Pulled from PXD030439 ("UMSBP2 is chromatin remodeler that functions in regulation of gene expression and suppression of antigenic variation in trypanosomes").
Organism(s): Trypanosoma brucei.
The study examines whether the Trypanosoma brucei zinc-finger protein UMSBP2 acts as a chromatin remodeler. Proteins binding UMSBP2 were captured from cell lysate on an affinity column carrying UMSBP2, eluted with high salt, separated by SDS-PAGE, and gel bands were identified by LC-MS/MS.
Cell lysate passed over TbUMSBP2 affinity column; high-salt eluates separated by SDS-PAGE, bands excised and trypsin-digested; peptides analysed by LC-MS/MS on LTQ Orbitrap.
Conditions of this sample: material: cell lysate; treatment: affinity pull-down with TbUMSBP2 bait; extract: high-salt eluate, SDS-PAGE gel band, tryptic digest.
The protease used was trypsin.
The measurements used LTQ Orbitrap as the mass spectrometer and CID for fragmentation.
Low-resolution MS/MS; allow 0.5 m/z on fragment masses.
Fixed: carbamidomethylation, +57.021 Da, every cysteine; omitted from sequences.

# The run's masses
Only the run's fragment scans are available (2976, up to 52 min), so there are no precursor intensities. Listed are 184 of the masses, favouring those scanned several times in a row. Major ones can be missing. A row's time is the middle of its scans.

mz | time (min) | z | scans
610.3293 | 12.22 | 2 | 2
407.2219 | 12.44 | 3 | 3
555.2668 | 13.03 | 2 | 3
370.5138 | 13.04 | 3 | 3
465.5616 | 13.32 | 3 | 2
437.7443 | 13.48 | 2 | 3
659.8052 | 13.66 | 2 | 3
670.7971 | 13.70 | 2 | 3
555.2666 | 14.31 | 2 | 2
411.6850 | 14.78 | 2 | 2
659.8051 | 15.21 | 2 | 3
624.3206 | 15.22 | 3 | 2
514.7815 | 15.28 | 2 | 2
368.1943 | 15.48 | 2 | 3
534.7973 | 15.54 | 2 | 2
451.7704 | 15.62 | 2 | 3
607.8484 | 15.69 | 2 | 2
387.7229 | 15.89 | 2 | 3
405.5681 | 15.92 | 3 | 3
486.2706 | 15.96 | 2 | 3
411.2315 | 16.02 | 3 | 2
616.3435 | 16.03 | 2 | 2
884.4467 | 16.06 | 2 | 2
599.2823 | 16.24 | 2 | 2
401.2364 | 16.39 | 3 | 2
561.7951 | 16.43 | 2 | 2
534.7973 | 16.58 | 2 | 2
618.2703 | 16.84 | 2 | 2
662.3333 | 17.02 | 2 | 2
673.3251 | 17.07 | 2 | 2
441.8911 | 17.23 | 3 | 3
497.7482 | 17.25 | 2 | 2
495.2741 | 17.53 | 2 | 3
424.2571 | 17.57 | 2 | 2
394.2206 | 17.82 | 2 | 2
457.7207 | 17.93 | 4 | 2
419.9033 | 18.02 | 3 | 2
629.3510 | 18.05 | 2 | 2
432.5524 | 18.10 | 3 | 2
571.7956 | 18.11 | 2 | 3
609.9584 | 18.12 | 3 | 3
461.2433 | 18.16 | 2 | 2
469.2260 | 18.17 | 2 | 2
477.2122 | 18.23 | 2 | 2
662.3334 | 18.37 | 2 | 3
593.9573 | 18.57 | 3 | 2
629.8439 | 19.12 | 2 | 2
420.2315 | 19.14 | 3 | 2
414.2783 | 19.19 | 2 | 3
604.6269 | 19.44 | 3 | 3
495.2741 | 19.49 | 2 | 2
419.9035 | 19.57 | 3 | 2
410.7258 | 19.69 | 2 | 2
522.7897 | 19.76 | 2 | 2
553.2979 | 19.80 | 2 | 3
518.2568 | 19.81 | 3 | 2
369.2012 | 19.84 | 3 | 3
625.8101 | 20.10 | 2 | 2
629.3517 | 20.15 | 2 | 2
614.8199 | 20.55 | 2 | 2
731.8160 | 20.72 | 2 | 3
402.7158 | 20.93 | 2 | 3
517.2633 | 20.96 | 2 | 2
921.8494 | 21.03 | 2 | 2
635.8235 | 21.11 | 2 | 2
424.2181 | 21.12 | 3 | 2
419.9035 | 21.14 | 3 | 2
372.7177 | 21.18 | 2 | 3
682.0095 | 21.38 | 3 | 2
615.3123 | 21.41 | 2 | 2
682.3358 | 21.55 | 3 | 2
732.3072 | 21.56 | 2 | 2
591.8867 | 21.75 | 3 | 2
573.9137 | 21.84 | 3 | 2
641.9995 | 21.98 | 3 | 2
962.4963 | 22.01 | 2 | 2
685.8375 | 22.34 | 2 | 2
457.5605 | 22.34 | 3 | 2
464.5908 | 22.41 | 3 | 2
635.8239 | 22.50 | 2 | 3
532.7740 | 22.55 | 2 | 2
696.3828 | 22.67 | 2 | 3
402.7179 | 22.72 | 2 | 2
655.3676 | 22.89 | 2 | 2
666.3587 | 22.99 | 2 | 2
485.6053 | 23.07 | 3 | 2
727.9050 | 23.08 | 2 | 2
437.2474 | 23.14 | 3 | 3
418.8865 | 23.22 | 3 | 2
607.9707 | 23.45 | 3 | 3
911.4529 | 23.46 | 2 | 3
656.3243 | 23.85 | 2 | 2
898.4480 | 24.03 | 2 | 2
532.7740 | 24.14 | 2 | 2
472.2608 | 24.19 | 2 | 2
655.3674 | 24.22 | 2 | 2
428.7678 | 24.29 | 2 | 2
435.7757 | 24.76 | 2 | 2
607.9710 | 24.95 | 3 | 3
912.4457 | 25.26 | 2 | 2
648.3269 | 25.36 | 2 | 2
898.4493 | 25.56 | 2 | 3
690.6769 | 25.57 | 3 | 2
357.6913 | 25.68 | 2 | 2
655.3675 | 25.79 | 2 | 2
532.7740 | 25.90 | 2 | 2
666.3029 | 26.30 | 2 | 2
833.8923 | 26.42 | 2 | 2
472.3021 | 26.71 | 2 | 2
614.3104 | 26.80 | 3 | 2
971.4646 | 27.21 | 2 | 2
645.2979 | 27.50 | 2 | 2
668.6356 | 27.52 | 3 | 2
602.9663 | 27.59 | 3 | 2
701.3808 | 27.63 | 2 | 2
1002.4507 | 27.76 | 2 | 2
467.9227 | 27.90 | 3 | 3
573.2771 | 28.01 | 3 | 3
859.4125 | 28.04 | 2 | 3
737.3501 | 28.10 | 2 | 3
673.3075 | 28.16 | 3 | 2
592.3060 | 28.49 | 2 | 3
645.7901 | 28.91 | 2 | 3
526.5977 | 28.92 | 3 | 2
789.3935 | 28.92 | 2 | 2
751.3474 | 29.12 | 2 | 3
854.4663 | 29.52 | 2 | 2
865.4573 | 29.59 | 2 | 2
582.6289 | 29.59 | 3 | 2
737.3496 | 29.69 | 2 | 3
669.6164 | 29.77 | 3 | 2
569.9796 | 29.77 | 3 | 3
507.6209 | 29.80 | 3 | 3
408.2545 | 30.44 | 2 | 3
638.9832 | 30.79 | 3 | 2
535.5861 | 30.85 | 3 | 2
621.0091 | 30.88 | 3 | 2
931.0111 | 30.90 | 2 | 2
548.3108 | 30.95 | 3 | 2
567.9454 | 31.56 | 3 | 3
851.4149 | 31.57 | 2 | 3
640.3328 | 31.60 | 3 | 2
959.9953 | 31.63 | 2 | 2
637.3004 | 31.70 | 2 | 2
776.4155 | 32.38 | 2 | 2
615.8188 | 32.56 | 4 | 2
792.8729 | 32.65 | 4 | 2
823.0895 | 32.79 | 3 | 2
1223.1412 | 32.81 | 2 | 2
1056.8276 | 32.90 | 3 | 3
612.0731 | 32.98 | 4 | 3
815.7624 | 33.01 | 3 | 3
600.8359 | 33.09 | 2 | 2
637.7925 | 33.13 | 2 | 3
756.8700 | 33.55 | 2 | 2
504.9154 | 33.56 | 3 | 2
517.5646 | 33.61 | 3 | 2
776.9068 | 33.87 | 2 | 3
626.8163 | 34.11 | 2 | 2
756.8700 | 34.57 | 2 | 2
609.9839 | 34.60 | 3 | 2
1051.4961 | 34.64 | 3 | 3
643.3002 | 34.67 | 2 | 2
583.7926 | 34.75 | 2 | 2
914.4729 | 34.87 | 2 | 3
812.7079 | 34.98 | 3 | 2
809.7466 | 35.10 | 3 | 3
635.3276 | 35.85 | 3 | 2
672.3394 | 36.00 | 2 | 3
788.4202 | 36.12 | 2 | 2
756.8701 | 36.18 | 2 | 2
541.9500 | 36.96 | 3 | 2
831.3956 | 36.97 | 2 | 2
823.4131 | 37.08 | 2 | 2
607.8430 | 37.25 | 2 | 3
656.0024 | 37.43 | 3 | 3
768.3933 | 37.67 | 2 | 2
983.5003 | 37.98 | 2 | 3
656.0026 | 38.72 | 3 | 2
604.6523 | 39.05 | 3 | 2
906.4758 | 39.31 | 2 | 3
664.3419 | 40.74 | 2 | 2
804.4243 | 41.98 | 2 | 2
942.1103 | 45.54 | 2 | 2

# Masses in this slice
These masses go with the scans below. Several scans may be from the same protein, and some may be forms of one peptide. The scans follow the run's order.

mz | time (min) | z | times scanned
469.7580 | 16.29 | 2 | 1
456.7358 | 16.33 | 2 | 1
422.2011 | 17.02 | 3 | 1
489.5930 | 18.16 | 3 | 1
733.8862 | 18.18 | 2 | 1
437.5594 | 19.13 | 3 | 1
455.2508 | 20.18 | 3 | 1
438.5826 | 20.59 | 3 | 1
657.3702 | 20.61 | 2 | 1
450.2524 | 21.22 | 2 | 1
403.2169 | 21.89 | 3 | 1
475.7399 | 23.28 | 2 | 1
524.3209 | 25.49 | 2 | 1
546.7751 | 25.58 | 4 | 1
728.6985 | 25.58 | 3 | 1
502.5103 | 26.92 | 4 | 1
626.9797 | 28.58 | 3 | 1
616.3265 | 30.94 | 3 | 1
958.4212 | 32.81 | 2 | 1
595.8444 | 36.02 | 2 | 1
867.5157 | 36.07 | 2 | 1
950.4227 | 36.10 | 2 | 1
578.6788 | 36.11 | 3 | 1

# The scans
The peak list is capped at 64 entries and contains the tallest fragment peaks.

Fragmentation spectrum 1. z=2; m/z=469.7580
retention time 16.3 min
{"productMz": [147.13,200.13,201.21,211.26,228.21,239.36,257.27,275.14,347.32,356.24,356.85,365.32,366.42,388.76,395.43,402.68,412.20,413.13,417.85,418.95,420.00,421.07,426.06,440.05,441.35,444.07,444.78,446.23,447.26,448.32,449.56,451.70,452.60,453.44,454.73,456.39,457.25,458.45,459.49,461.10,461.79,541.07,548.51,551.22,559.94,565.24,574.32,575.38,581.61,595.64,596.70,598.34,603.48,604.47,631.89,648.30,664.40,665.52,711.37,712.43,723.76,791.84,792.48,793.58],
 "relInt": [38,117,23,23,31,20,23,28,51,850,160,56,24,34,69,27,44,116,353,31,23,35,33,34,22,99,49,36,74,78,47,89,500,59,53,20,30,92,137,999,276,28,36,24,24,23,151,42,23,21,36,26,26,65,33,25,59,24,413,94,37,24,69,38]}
Top candidate: NLHDAIQK
Chance of being right: 0.99
Lower-ranked matches: none found
Peaks accounted for:
- y1, 147.13
- y2, 275.14
- y4, 459.49
- y5, 574.32
- y6, 711.37
- y6^2+, 356.24
- y7^2+, 413.13
- b2, 228.21
- b3, 365.32
- b5, 551.22
- b6, 664.40
- b7, 792.48
- y2-H2O, 257.27
- b2-NH3, 211.26
- a2, 200.13
- prec-H2O^2+, 461.10
- y5 iso1, 575.38
- b6 iso1, 665.52
- y6 iso1, 712.43
- b7 iso1, 793.58

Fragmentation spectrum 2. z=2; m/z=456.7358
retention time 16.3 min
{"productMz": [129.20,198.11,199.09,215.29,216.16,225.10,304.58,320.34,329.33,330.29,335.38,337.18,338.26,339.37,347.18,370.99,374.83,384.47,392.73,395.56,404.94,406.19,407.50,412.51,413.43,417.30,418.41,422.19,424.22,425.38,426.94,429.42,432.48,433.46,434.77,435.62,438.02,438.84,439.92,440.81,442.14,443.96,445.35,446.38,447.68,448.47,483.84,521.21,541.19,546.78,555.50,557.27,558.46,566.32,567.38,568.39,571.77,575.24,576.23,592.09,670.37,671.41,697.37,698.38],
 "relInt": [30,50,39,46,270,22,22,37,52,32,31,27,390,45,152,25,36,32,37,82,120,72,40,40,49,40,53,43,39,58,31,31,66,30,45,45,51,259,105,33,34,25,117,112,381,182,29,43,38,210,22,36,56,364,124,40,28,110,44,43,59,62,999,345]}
Top candidate: SKMVEYR
Chance of being right: 0.98
Lower-ranked matches: none found
Peaks accounted for:
- y2, 338.26
- y4, 566.32
- y5, 697.37
- b2, 216.16
- b3, 347.18
- b5, 575.24
- b2-H2O, 198.11
- b5-H2O, 557.27
- prec-H2O^2+, 447.68
- y4 iso1, 567.38
- b5 iso1, 576.23
- y5 iso1, 698.38

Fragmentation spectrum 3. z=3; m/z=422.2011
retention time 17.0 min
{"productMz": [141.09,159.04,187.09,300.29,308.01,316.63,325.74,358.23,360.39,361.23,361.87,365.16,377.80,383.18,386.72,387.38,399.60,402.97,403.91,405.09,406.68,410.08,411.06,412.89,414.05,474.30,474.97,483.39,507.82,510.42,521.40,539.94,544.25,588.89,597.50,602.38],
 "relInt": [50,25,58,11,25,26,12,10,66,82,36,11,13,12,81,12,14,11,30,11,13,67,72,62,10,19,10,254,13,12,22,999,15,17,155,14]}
Top candidate: ADLEDAEAM(ox)KR
Chance of being right: 0.99
Lower-ranked matches: none found
Peaks accounted for:
- y4, 521.40
- y6^2+, 361.23
- y8^2+, 483.39
- y9^2+, 539.94
- y9^3+, 360.39
- y10^2+, 597.50
- b2, 187.09
- a2, 159.04

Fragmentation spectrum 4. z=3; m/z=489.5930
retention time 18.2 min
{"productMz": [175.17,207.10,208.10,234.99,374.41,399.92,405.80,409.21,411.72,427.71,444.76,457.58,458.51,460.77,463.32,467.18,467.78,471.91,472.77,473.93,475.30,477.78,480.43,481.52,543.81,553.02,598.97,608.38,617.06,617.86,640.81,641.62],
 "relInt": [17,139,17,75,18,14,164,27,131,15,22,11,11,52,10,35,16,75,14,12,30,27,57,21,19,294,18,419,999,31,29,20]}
Top candidate: SFQESASIKDAKR
Chance of being right: 0.99
Lower-ranked matches: none found
Peaks accounted for:
- y7^2+, 409.21
- y8^2+, 444.76
- y10^2+, 553.02
- y11^2+, 617.06
- y11^3+, 411.72
- y12^3+, 460.77
- b2, 234.99
- y11-H2O^3+, 405.80
- b4-NH3, 475.30
- a2, 207.10

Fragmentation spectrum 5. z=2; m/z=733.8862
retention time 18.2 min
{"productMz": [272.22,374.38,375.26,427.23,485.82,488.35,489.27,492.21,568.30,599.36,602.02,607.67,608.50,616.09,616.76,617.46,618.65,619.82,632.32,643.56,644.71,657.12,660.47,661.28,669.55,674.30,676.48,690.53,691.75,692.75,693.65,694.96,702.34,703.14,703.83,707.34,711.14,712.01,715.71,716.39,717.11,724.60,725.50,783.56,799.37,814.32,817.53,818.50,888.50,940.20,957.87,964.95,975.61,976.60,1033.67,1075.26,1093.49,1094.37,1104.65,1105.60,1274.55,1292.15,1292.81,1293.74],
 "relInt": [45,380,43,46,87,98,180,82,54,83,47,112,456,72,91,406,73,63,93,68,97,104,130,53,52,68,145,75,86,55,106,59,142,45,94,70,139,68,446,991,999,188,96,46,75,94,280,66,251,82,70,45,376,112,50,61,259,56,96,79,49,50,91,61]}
Top candidate: SFQESASIKDAKR
Chance of being right: 0.99
Lower-ranked matches: none found
Peaks accounted for:
- y3, 374.38
- y4, 489.27
- y5, 617.46
- y7, 817.53
- y8, 888.50
- y9, 975.61
- y9^2+, 488.35
- y10, 1104.65
- y12^2+, 690.53
- b4, 492.21
- b10, 1093.49
- b12, 1292.81
- y5-H2O, 599.36
- b6-H2O, 632.32
- y3 iso1, 375.26
- y5 iso1, 618.65
- y7 iso1, 818.50
- y9 iso1, 976.60
- b10 iso1, 1094.37
- y10 iso1, 1105.60
- b12 iso1, 1293.74

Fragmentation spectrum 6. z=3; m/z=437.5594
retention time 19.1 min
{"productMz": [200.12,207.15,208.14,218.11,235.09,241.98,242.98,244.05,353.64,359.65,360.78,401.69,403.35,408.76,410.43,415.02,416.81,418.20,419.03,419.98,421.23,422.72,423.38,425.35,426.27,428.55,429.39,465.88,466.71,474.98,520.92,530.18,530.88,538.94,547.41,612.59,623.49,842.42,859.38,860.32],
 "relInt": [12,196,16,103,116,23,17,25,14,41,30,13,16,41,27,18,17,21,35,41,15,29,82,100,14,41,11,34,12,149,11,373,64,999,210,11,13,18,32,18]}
Compared with scan 4, the neutral mass is about 156.10 Da lighter. Recurring here: that scan's b2. Moved by the same mass, divided by the ion's charge: that scan's y10^2+ to 474.98 (y9^2+ here), y11^2+ to 538.94 (y10^2+ here), y11^3+ to 359.65 (y10^3+ here), y12^3+ to 408.76 (y11^3+ here).
Top candidate: SFQESASIKDAK
Chance of being right: 0.90
Lower-ranked matches: none found
Peaks accounted for:
- y2, 218.11
- y8^2+, 410.43
- y9^2+, 474.98
- y10^2+, 538.94
- y10^3+, 359.65
- y11^3+, 408.76
- b2, 235.09
- b10^2+, 547.41
- y9-H2O^2+, 465.88
- a2, 207.15
- y10-H2O^2+ or y10-NH3^2+, 530.18

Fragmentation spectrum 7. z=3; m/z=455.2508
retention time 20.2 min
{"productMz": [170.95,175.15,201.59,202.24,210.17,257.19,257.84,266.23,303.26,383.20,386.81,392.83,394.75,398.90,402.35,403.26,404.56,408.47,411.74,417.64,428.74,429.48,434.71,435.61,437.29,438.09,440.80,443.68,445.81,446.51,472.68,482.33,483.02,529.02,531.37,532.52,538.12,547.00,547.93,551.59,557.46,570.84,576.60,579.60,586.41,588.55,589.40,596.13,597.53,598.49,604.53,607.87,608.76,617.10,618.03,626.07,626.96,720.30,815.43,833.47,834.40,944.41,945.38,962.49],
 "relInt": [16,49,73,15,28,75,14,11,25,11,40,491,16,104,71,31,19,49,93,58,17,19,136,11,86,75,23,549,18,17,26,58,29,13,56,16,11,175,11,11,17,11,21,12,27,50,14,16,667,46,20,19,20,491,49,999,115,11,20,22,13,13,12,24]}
Top candidate: LGTERFEEVKR
Chance of being right: 0.99
Lower-ranked matches: none found
Peaks accounted for:
- y1, 175.15
- y2, 303.26
- y3, 402.35
- y8^2+, 547.00
- y9^2+, 597.53
- y9^3+, 398.90
- y10^2+, 626.07
- b7, 833.47
- b8, 962.49
- y9-H2O^3+, 392.83
- y10-H2O^2+, 617.10
- y10-H2O^3+, 411.74
- b7-H2O, 815.43
- b10-H2O^2+, 586.41
- b7 iso1, 834.40

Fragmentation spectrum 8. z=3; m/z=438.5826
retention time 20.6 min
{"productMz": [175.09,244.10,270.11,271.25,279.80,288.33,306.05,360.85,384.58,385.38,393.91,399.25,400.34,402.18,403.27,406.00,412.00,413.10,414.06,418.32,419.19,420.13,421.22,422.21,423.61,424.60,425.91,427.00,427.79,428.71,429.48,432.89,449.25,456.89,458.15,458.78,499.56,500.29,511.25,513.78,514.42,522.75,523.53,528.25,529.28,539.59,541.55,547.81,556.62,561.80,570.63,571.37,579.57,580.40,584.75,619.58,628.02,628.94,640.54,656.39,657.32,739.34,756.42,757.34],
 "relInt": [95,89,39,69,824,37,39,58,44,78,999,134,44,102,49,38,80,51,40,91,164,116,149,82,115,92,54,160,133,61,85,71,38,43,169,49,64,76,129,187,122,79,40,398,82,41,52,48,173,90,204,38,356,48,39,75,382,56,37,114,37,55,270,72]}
Top candidate: RLEEIDRNIR
Chance of being right: 0.99
Lower-ranked matches: none found
Peaks accounted for:
- y1, 175.09
- y3, 402.18
- y4^2+, 279.80
- y6^2+, 393.91
- y7^2+, 458.15
- y8^2+, 522.75
- y9^2+, 579.57
- b3, 399.25
- b4, 528.25
- b6, 756.42
- b7^2+, 456.89
- b4-NH3, 511.25
- b8^2+ or y8-H2O^2+, 513.78
- b9-NH3^2+ or b9-H2O^2+, 561.80
- b3 iso1, 400.34
- b4 iso1, 529.28
- b6 iso1, 757.34

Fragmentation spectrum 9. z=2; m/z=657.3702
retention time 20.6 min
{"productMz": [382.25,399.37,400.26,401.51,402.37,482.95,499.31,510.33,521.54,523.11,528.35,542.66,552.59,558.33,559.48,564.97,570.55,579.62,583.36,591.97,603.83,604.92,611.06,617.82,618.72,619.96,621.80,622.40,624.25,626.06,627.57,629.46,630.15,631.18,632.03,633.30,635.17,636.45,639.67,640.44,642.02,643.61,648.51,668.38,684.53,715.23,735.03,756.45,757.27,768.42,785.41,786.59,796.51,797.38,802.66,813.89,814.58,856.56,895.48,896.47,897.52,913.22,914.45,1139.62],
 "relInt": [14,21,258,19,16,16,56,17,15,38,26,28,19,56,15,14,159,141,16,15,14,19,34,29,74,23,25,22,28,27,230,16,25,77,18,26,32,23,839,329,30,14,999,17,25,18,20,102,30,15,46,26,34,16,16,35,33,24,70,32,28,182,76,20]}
The same neutral mass as scan 8, in a different charge state and at about the same time. Shared peaks include that scan's b3, b4, b6 and y9^2+.
Top candidate: RLEEIDRNIR
Chance of being right: 0.99
Lower-ranked matches: none found
Peaks accounted for:
- y4, 558.33
- y9^2+, 579.62
- b3, 399.37
- b4, 528.35
- b6, 756.45
- b5-NH3, 624.25
- b7-NH3, 895.48
- b9^2+ or y9-H2O^2+, 570.55
- prec-H2O^2+, 648.51
- y4 iso1, 559.48
- b6 iso1, 757.27
- b7-NH3 iso1, 896.47

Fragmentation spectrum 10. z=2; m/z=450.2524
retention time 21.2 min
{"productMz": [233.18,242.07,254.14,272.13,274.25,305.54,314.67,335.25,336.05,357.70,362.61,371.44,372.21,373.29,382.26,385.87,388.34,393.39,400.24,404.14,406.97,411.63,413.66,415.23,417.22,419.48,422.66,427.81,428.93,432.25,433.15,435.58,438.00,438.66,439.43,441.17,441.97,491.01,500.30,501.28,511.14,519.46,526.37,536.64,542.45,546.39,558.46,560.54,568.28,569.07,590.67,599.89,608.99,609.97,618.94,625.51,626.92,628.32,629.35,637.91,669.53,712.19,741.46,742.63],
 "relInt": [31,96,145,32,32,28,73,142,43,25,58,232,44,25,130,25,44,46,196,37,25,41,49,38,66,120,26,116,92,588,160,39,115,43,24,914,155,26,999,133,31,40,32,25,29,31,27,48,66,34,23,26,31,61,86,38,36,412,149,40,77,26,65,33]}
Top candidate: no peptide assigned

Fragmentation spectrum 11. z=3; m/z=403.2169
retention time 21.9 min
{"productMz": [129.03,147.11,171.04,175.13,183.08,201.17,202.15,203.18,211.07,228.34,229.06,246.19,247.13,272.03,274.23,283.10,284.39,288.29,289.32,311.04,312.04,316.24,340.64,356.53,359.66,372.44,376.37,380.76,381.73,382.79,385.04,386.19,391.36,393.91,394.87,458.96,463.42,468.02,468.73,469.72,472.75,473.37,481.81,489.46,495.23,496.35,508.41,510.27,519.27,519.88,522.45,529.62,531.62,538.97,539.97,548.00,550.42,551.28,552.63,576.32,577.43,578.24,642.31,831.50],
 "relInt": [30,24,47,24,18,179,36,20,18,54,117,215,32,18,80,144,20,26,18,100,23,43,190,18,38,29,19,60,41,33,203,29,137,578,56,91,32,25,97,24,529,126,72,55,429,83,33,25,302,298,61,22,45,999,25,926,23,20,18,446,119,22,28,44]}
Relative to scan 7, the neutral mass is about 156.10 Da lighter. Shifted by that mass, divided by the ion's charge: scan 7's y2 to 147.11 (y1 here), y3 to 246.19 (y2 here), y8^2+ to 468.73 (y7^2+ here), y9^2+ to 519.27 (y8^2+ here), y10^2+ to 548.00 (y9^2+ here).
Top candidate: LGTERFEEVK
Chance of being right: 0.98
Lower-ranked matches: none found
Peaks accounted for:
- y1, 147.11
- y2, 246.19
- y7^2+, 468.73
- y8^2+, 519.27
- y9^2+, 548.00
- b2, 171.04
- b4^2+, 201.17
- b8^2+, 481.81
- y2-NH3, 229.06
- y9-H2O^2+, 538.97
- b8-H2O^2+, 472.75

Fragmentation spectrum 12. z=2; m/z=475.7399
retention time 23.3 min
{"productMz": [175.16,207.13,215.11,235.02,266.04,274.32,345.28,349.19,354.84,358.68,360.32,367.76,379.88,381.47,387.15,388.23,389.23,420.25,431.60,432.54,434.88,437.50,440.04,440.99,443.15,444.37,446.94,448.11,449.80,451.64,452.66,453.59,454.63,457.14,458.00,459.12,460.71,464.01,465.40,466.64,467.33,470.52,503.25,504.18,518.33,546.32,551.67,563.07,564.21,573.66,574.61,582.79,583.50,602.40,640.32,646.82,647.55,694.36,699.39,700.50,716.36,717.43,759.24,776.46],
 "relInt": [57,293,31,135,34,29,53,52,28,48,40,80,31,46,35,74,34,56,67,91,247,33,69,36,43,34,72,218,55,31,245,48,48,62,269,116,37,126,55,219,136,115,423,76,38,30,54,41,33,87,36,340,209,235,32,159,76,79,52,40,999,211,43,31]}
Top candidate: SFNVDNVR
Chance of being right: 0.99
Lower-ranked matches: none found
Peaks accounted for:
- y1, 175.16
- y2, 274.32
- y3, 388.23
- y4, 503.25
- y5, 602.40
- y6, 716.36
- y7^2+, 432.54
- b2, 235.02
- b3, 349.19
- b4, 448.11
- b7, 776.46
- b7-NH3, 759.24
- a2, 207.13
- a4, 420.25
- prec-H2O^2+, 466.64
- y4 iso1, 504.18
- y6 iso1, 717.43

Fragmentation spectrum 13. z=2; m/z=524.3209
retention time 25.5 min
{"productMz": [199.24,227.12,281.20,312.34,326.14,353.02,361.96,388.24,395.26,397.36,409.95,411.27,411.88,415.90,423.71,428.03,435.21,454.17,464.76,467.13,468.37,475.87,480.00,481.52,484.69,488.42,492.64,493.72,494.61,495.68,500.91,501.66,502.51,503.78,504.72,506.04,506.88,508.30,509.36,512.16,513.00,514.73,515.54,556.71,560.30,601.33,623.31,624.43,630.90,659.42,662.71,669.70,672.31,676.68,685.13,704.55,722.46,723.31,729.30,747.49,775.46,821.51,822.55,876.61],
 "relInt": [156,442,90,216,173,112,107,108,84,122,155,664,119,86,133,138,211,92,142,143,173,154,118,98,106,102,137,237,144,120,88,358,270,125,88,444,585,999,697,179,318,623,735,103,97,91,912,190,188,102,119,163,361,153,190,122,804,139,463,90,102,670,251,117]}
Top candidate: ILVVDPVHR
Chance of being right: 0.99
Lower-ranked matches: none found
Peaks accounted for:
- y3, 411.27
- y4, 508.30
- y5, 623.31
- y6, 722.46
- y6^2+, 361.96
- y7, 821.51
- b2, 227.12
- b3, 326.14
- a2, 199.24
- y2 or y5^2+, 312.34
- prec-H2O^2+, 515.54
- y5 iso1, 624.43
- y6 iso1, 723.31
- y7 iso1, 822.55

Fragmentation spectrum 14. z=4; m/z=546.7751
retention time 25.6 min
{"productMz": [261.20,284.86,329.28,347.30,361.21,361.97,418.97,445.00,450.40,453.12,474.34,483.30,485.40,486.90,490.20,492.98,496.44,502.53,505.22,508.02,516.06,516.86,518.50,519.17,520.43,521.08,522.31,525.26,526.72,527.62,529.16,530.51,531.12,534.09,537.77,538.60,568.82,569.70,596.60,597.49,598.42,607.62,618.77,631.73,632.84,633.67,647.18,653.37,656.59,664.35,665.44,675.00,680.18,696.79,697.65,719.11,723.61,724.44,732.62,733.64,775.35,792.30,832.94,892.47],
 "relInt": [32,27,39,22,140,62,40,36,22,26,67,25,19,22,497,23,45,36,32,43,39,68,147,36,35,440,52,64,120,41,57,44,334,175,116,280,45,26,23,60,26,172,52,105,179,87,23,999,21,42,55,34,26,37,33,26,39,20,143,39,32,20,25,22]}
Top candidate: NLHDAIQKADLEDAEAM(ox)KR
Chance of being right: 0.99
Lower-ranked matches: none found
Peaks accounted for:
- y4, 521.08
- y6^2+, 361.21
- y11^2+, 632.84
- y16^3+, 607.62
- y17^3+, 653.37
- b6, 664.35
- b7, 792.30
- b13^2+, 732.62
- b5-NH3, 534.09

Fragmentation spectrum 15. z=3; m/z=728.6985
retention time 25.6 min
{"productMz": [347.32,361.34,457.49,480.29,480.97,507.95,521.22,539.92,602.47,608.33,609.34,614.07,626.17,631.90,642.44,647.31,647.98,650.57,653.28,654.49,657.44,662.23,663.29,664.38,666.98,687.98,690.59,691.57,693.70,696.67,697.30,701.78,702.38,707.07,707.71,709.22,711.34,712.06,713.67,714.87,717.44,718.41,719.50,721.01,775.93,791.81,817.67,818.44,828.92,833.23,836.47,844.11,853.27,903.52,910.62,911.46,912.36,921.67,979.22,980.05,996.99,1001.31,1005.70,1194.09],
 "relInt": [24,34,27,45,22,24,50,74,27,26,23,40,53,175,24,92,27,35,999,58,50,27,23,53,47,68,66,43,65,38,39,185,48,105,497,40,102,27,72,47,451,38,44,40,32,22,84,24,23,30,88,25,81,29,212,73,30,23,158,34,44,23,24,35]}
The same neutral mass as scan 14, in a different charge state and at about the same time. Recurring here: that scan's b6, y4 and y17^3+.
Top candidate: NLHDAIQKADLEDAEAM(ox)KR
Chance of being right: 0.99
Lower-ranked matches: none found
Peaks accounted for:
- y4, 521.22
- y7, 836.47
- y14^2+, 817.67
- y15^2+, 853.27
- y16^2+, 910.62
- y17^2+, 979.22
- y17^3+, 653.28
- b4, 480.29
- b6, 664.38
- b18^2+, 1005.70
- b8-NH3, 903.52
- b6-NH3 or y17-H2O^3+, 647.31

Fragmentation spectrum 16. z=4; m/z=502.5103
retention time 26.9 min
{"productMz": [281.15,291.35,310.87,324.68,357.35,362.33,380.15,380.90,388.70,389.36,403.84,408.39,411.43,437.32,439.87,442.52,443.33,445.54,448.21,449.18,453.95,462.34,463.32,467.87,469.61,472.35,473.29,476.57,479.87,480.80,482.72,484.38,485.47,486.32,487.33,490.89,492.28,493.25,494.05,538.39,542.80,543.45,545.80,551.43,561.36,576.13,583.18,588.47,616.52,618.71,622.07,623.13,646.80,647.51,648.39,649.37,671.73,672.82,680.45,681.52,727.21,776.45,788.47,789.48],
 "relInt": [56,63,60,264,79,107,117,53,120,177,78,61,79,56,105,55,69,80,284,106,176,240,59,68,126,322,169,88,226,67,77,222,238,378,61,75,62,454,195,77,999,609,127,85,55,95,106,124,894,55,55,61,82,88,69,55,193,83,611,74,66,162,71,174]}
Top candidate: KVEYQQFLDVCGQHKK
Chance of being right: 0.90
Lower-ranked matches: none found
Peaks accounted for:
- y8^2+, 486.32
- y9^2+, 542.80
- y10^2+, 616.52
- y11^2+, 680.45
- b3, 357.35
- b6, 776.45
- b6^2+, 388.70
- b7^2+, 462.34
- b13-H2O^2+, 789.48
- b5^2+ or y8^3+, 324.68

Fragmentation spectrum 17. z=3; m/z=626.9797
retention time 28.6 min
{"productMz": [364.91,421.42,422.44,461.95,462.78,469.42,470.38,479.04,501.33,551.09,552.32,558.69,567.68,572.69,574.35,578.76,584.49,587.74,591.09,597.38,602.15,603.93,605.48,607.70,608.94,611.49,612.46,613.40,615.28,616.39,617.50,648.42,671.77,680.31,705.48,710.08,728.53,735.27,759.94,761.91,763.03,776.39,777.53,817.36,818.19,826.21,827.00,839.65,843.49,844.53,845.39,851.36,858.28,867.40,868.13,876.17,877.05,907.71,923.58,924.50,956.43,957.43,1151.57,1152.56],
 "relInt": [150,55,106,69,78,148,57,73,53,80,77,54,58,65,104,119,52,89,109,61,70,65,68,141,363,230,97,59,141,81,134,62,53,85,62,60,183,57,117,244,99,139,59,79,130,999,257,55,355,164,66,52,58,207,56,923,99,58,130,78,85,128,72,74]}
Relative to scan 16, this peptide measures about 128.09 Da lighter. Recurring here: that scan's b6. Shifted by that mass, divided by the ion's charge: scan 16's y8^2+ to 422.44 (y7^2+ here), y9^2+ to 479.04 (y8^2+ here).
Top candidate: KVEYQQFLDVCGQHK
Chance of being right: 0.99
Lower-ranked matches: none found
Peaks accounted for:
- y4, 469.42
- y6, 728.53
- y6^2+, 364.91
- y7, 843.49
- y7^2+, 422.44
- y8, 956.43
- y8^2+, 479.04
- y11^2+, 680.31
- y12^2+, 761.91
- y13^2+, 826.21
- y14^2+, 876.17
- b5, 648.42
- b6, 776.39
- b7, 923.58
- b9, 1151.57
- y4 iso1, 470.38
- b6 iso1, 777.53
- y7 iso1, 844.53
- b7 iso1, 924.50

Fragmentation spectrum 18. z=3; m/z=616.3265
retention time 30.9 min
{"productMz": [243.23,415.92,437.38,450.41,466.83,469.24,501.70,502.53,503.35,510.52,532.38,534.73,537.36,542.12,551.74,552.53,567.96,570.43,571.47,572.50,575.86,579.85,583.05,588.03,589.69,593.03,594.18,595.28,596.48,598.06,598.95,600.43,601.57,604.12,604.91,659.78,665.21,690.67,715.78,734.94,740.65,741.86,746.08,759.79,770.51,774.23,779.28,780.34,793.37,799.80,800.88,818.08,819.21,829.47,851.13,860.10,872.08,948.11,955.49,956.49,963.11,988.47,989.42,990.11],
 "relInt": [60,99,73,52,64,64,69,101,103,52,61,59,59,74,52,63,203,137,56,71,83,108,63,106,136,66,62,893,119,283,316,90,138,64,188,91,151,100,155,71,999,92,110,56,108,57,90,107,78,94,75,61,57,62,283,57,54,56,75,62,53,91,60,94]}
Top candidate: LRAQVEEELEM(ox)LKDK
Chance of being right: 0.99
Lower-ranked matches: none found
Peaks accounted for:
- y4, 503.35
- y6, 779.28
- y9^2+, 575.86
- b8, 955.49
- b10^2+, 598.95
- b13^2+, 793.37
- b14^2+, 851.13

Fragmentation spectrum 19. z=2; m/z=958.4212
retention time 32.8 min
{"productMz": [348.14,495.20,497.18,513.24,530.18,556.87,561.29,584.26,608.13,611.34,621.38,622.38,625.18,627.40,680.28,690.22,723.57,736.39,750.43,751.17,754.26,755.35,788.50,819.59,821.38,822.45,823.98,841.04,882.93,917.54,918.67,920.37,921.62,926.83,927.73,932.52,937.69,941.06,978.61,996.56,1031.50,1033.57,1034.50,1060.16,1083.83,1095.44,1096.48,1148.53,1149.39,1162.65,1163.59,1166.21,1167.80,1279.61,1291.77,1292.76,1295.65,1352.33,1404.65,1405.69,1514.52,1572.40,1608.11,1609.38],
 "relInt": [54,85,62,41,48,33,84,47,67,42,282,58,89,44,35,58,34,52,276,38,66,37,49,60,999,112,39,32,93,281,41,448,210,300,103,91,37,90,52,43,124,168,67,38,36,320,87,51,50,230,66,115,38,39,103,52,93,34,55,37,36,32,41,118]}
Top candidate: CM(ox)GM(ox)LEEIVAEGCSAVK
Chance of being right: 0.99
Lower-ranked matches: none found
Peaks accounted for:
- y6, 621.38
- y7, 750.43
- y8, 821.38
- y9, 920.37
- y10, 1033.57
- y11, 1162.65
- y12, 1291.77
- y13, 1404.65
- b5, 625.18
- b6, 754.26
- b8, 996.56
- b9, 1095.44
- b11, 1295.65
- b4-NH3, 495.20
- b6-H2O, 736.39
- b10-H2O, 1148.53
- y6 iso1, 622.38
- b6 iso1, 755.35
- y8 iso1, 822.45
- y10 iso1, 1034.50
- b9 iso1, 1096.48
- y11 iso1, 1163.59
- y12 iso1, 1292.76
- y13 iso1, 1405.69

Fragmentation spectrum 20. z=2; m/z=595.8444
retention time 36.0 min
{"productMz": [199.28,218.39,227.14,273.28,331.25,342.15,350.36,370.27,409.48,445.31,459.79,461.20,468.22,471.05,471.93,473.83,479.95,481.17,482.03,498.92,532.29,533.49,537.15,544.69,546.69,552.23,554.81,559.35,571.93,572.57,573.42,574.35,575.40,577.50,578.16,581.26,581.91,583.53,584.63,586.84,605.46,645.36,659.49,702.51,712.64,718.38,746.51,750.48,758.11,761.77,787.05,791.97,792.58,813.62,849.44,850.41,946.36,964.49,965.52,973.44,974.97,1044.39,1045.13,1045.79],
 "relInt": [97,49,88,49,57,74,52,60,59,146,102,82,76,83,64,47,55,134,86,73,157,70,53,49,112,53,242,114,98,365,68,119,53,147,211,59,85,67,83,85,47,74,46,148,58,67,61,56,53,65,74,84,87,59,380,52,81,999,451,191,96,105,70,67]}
Top candidate: LIDFGLSNIAK
Chance of being right: 0.99
Lower-ranked matches: none found
Peaks accounted for:
- y3, 331.25
- y4, 445.31
- y5, 532.29
- y6, 645.36
- y7, 702.51
- y8, 849.44
- y9, 964.49
- b2, 227.14
- b3, 342.15
- b6, 659.49
- b7, 746.51
- b9, 973.44
- b10, 1044.39
- b4-H2O, 471.05
- a2, 199.28
- a4, 461.20
- a7, 718.38
- prec-H2O^2+, 586.84
- y5 iso1, 533.49
- y8 iso1, 850.41
- y9 iso1, 965.52

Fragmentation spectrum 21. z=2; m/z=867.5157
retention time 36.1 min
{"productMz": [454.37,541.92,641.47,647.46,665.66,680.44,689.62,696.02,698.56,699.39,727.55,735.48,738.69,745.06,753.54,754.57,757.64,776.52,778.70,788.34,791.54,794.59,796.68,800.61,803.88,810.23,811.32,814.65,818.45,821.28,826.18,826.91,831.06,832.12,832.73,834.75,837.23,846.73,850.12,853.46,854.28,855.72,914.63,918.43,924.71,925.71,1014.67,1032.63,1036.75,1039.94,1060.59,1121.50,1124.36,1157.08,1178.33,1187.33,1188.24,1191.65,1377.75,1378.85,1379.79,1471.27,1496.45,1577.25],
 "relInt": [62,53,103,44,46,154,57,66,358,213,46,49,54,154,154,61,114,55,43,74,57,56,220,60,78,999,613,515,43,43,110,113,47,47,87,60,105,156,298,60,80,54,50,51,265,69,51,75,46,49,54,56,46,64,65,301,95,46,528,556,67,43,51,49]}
Top candidate: DLKPENILLGPGLQVK
Chance of being right: 0.99
Lower-ranked matches: none found
Peaks accounted for:
- y6, 641.47
- y7, 698.56
- y9, 924.71
- y13, 1377.75
- y13^2+, 689.62
- y14^2+, 753.54
- b4, 454.37
- b9, 1036.75
- y7-H2O or b6-NH3, 680.44
- y15^2+ or b7, 810.23
- y7 iso1, 699.39
- y9 iso1, 925.71
- y13 iso1, 1378.85

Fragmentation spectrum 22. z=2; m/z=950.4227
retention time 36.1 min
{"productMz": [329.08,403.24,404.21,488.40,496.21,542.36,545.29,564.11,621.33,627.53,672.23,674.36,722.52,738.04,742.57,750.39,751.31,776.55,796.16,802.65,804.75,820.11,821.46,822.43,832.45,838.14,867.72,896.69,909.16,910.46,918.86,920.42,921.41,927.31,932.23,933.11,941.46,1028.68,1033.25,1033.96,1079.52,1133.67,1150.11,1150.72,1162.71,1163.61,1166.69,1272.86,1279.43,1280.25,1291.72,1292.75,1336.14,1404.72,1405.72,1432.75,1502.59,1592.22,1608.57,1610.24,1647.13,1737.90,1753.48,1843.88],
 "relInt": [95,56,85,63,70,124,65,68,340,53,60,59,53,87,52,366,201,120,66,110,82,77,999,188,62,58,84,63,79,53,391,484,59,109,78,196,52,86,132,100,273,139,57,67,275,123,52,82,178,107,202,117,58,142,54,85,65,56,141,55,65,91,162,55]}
Compared with scan 19, the neutral mass is about 16.00 Da lighter. Shared peaks include scan 19's y6, y7, y8, y9, y11, y12 and y13. Moved by the same mass: scan 19's b6 to 738.04, b9 to 1079.52, b11 to 1279.43.
Top candidate: CMGM(ox)LEEIVAEGCSAVK
Chance of being right: 0.95
Lower-ranked matches: none found
Peaks accounted for:
- y4, 404.21
- y5, 564.11
- y6, 621.33
- y7, 750.39
- y8, 821.46
- y9, 920.42
- y11, 1162.71
- y12, 1291.72
- y13, 1404.72
- y14^2+, 776.55
- y15, 1608.57
- b4, 496.21
- b6, 738.04
- b9, 1079.52
- b10, 1150.72
- b11, 1279.43
- prec-H2O^2+, 941.46
- y7 iso1, 751.31
- y8 iso1, 822.43
- y9 iso1, 921.41
- y11 iso1, 1163.61
- b11 iso1, 1280.25
- y12 iso1, 1292.75
- y13 iso1, 1405.72

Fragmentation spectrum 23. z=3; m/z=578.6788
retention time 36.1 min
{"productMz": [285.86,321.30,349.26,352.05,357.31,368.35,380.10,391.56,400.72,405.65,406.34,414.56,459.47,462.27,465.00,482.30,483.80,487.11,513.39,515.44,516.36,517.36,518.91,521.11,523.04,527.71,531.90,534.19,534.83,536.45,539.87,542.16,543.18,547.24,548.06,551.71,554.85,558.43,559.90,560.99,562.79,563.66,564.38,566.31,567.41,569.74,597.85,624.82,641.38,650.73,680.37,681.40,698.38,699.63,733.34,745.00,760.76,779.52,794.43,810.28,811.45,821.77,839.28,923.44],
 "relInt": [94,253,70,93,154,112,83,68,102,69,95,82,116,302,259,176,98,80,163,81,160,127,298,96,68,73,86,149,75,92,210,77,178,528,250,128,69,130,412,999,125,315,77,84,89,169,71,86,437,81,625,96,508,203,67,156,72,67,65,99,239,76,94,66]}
Top candidate: DLKPENILLGPGLQVK
Chance of being right: 0.99
Lower-ranked matches: none found
Peaks accounted for:
- y4, 487.11
- y6, 641.38
- y6^2+, 321.30
- y7, 698.38
- y8, 811.45
- y8^2+, 406.34
- b6^2+, 349.26
- b8, 923.44
- b8^2+, 462.27
- b9^2+, 518.91
- b10^2+, 547.24
- b5-NH3, 566.31
- b7 or y15^2+, 810.28

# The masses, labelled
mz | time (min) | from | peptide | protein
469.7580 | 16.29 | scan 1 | NLHDAIQK | PFRA
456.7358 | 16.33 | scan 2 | SKMVEYR | PFRA (or a close relative)
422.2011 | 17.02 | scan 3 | ADLEDAEAM(ox)KR | PFRA
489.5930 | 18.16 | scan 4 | SFQESASIKDAKR | PFRA
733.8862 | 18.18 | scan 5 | SFQESASIKDAKR | PFRA
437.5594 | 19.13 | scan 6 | SFQESASIKDAK | PFRA
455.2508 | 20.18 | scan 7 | LGTERFEEVKR | PFRA
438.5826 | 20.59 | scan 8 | RLEEIDRNIR | PFRA
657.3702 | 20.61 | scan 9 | RLEEIDRNIR | PFRA
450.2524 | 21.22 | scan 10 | unknown | -
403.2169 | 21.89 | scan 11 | LGTERFEEVK | PFRA
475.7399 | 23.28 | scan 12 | SFNVDNVR | CCT-theta (Q38AE5)
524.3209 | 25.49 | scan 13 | ILVVDPVHR | Tb03.26J7.970
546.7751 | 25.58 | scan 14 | NLHDAIQKADLEDAEAM(ox)KR | PFRA
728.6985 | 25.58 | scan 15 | NLHDAIQKADLEDAEAM(ox)KR | PFRA
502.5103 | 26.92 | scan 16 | KVEYQQFLDVCGQHKK | PFRA
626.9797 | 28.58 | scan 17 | KVEYQQFLDVCGQHK | PFRA
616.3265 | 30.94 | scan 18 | LRAQVEEELEM(ox)LKDK | PFRA
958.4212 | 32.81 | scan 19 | CM(ox)GM(ox)LEEIVAEGCSAVK | PFRA
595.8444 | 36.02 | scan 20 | LIDFGLSNIAK | Tb03.26J7.970
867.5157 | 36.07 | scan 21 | DLKPENILLGPGLQVK | Tb03.26J7.970
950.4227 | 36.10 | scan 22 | CMGM(ox)LEEIVAEGCSAVK | PFRA
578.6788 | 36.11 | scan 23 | DLKPENILLGPGLQVK | Tb03.26J7.970

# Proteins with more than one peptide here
- Scans 1, 2, 3, 4, 5, 6, 7, 8, 9, 11, 14, 15, 16, 17, 18, 19 and 22: 13 peptides of 69 kDa paraflagellar rod protein (PFRA, P22225). These scans cover residues 276-288, 300-318, 354-364, 376-391, 406-422, 464-473, 503-517 and 555-561 of its 600 residues. 1 of the peptides could also come from a close relative.
- Scans 13, 20, 21 and 23: 3 peptides of Serine/threonine protein kinase, putative (Tb03.26J7.970, D6XE12). These scans cover residues 134-160 and 243-251 of its 631 residues.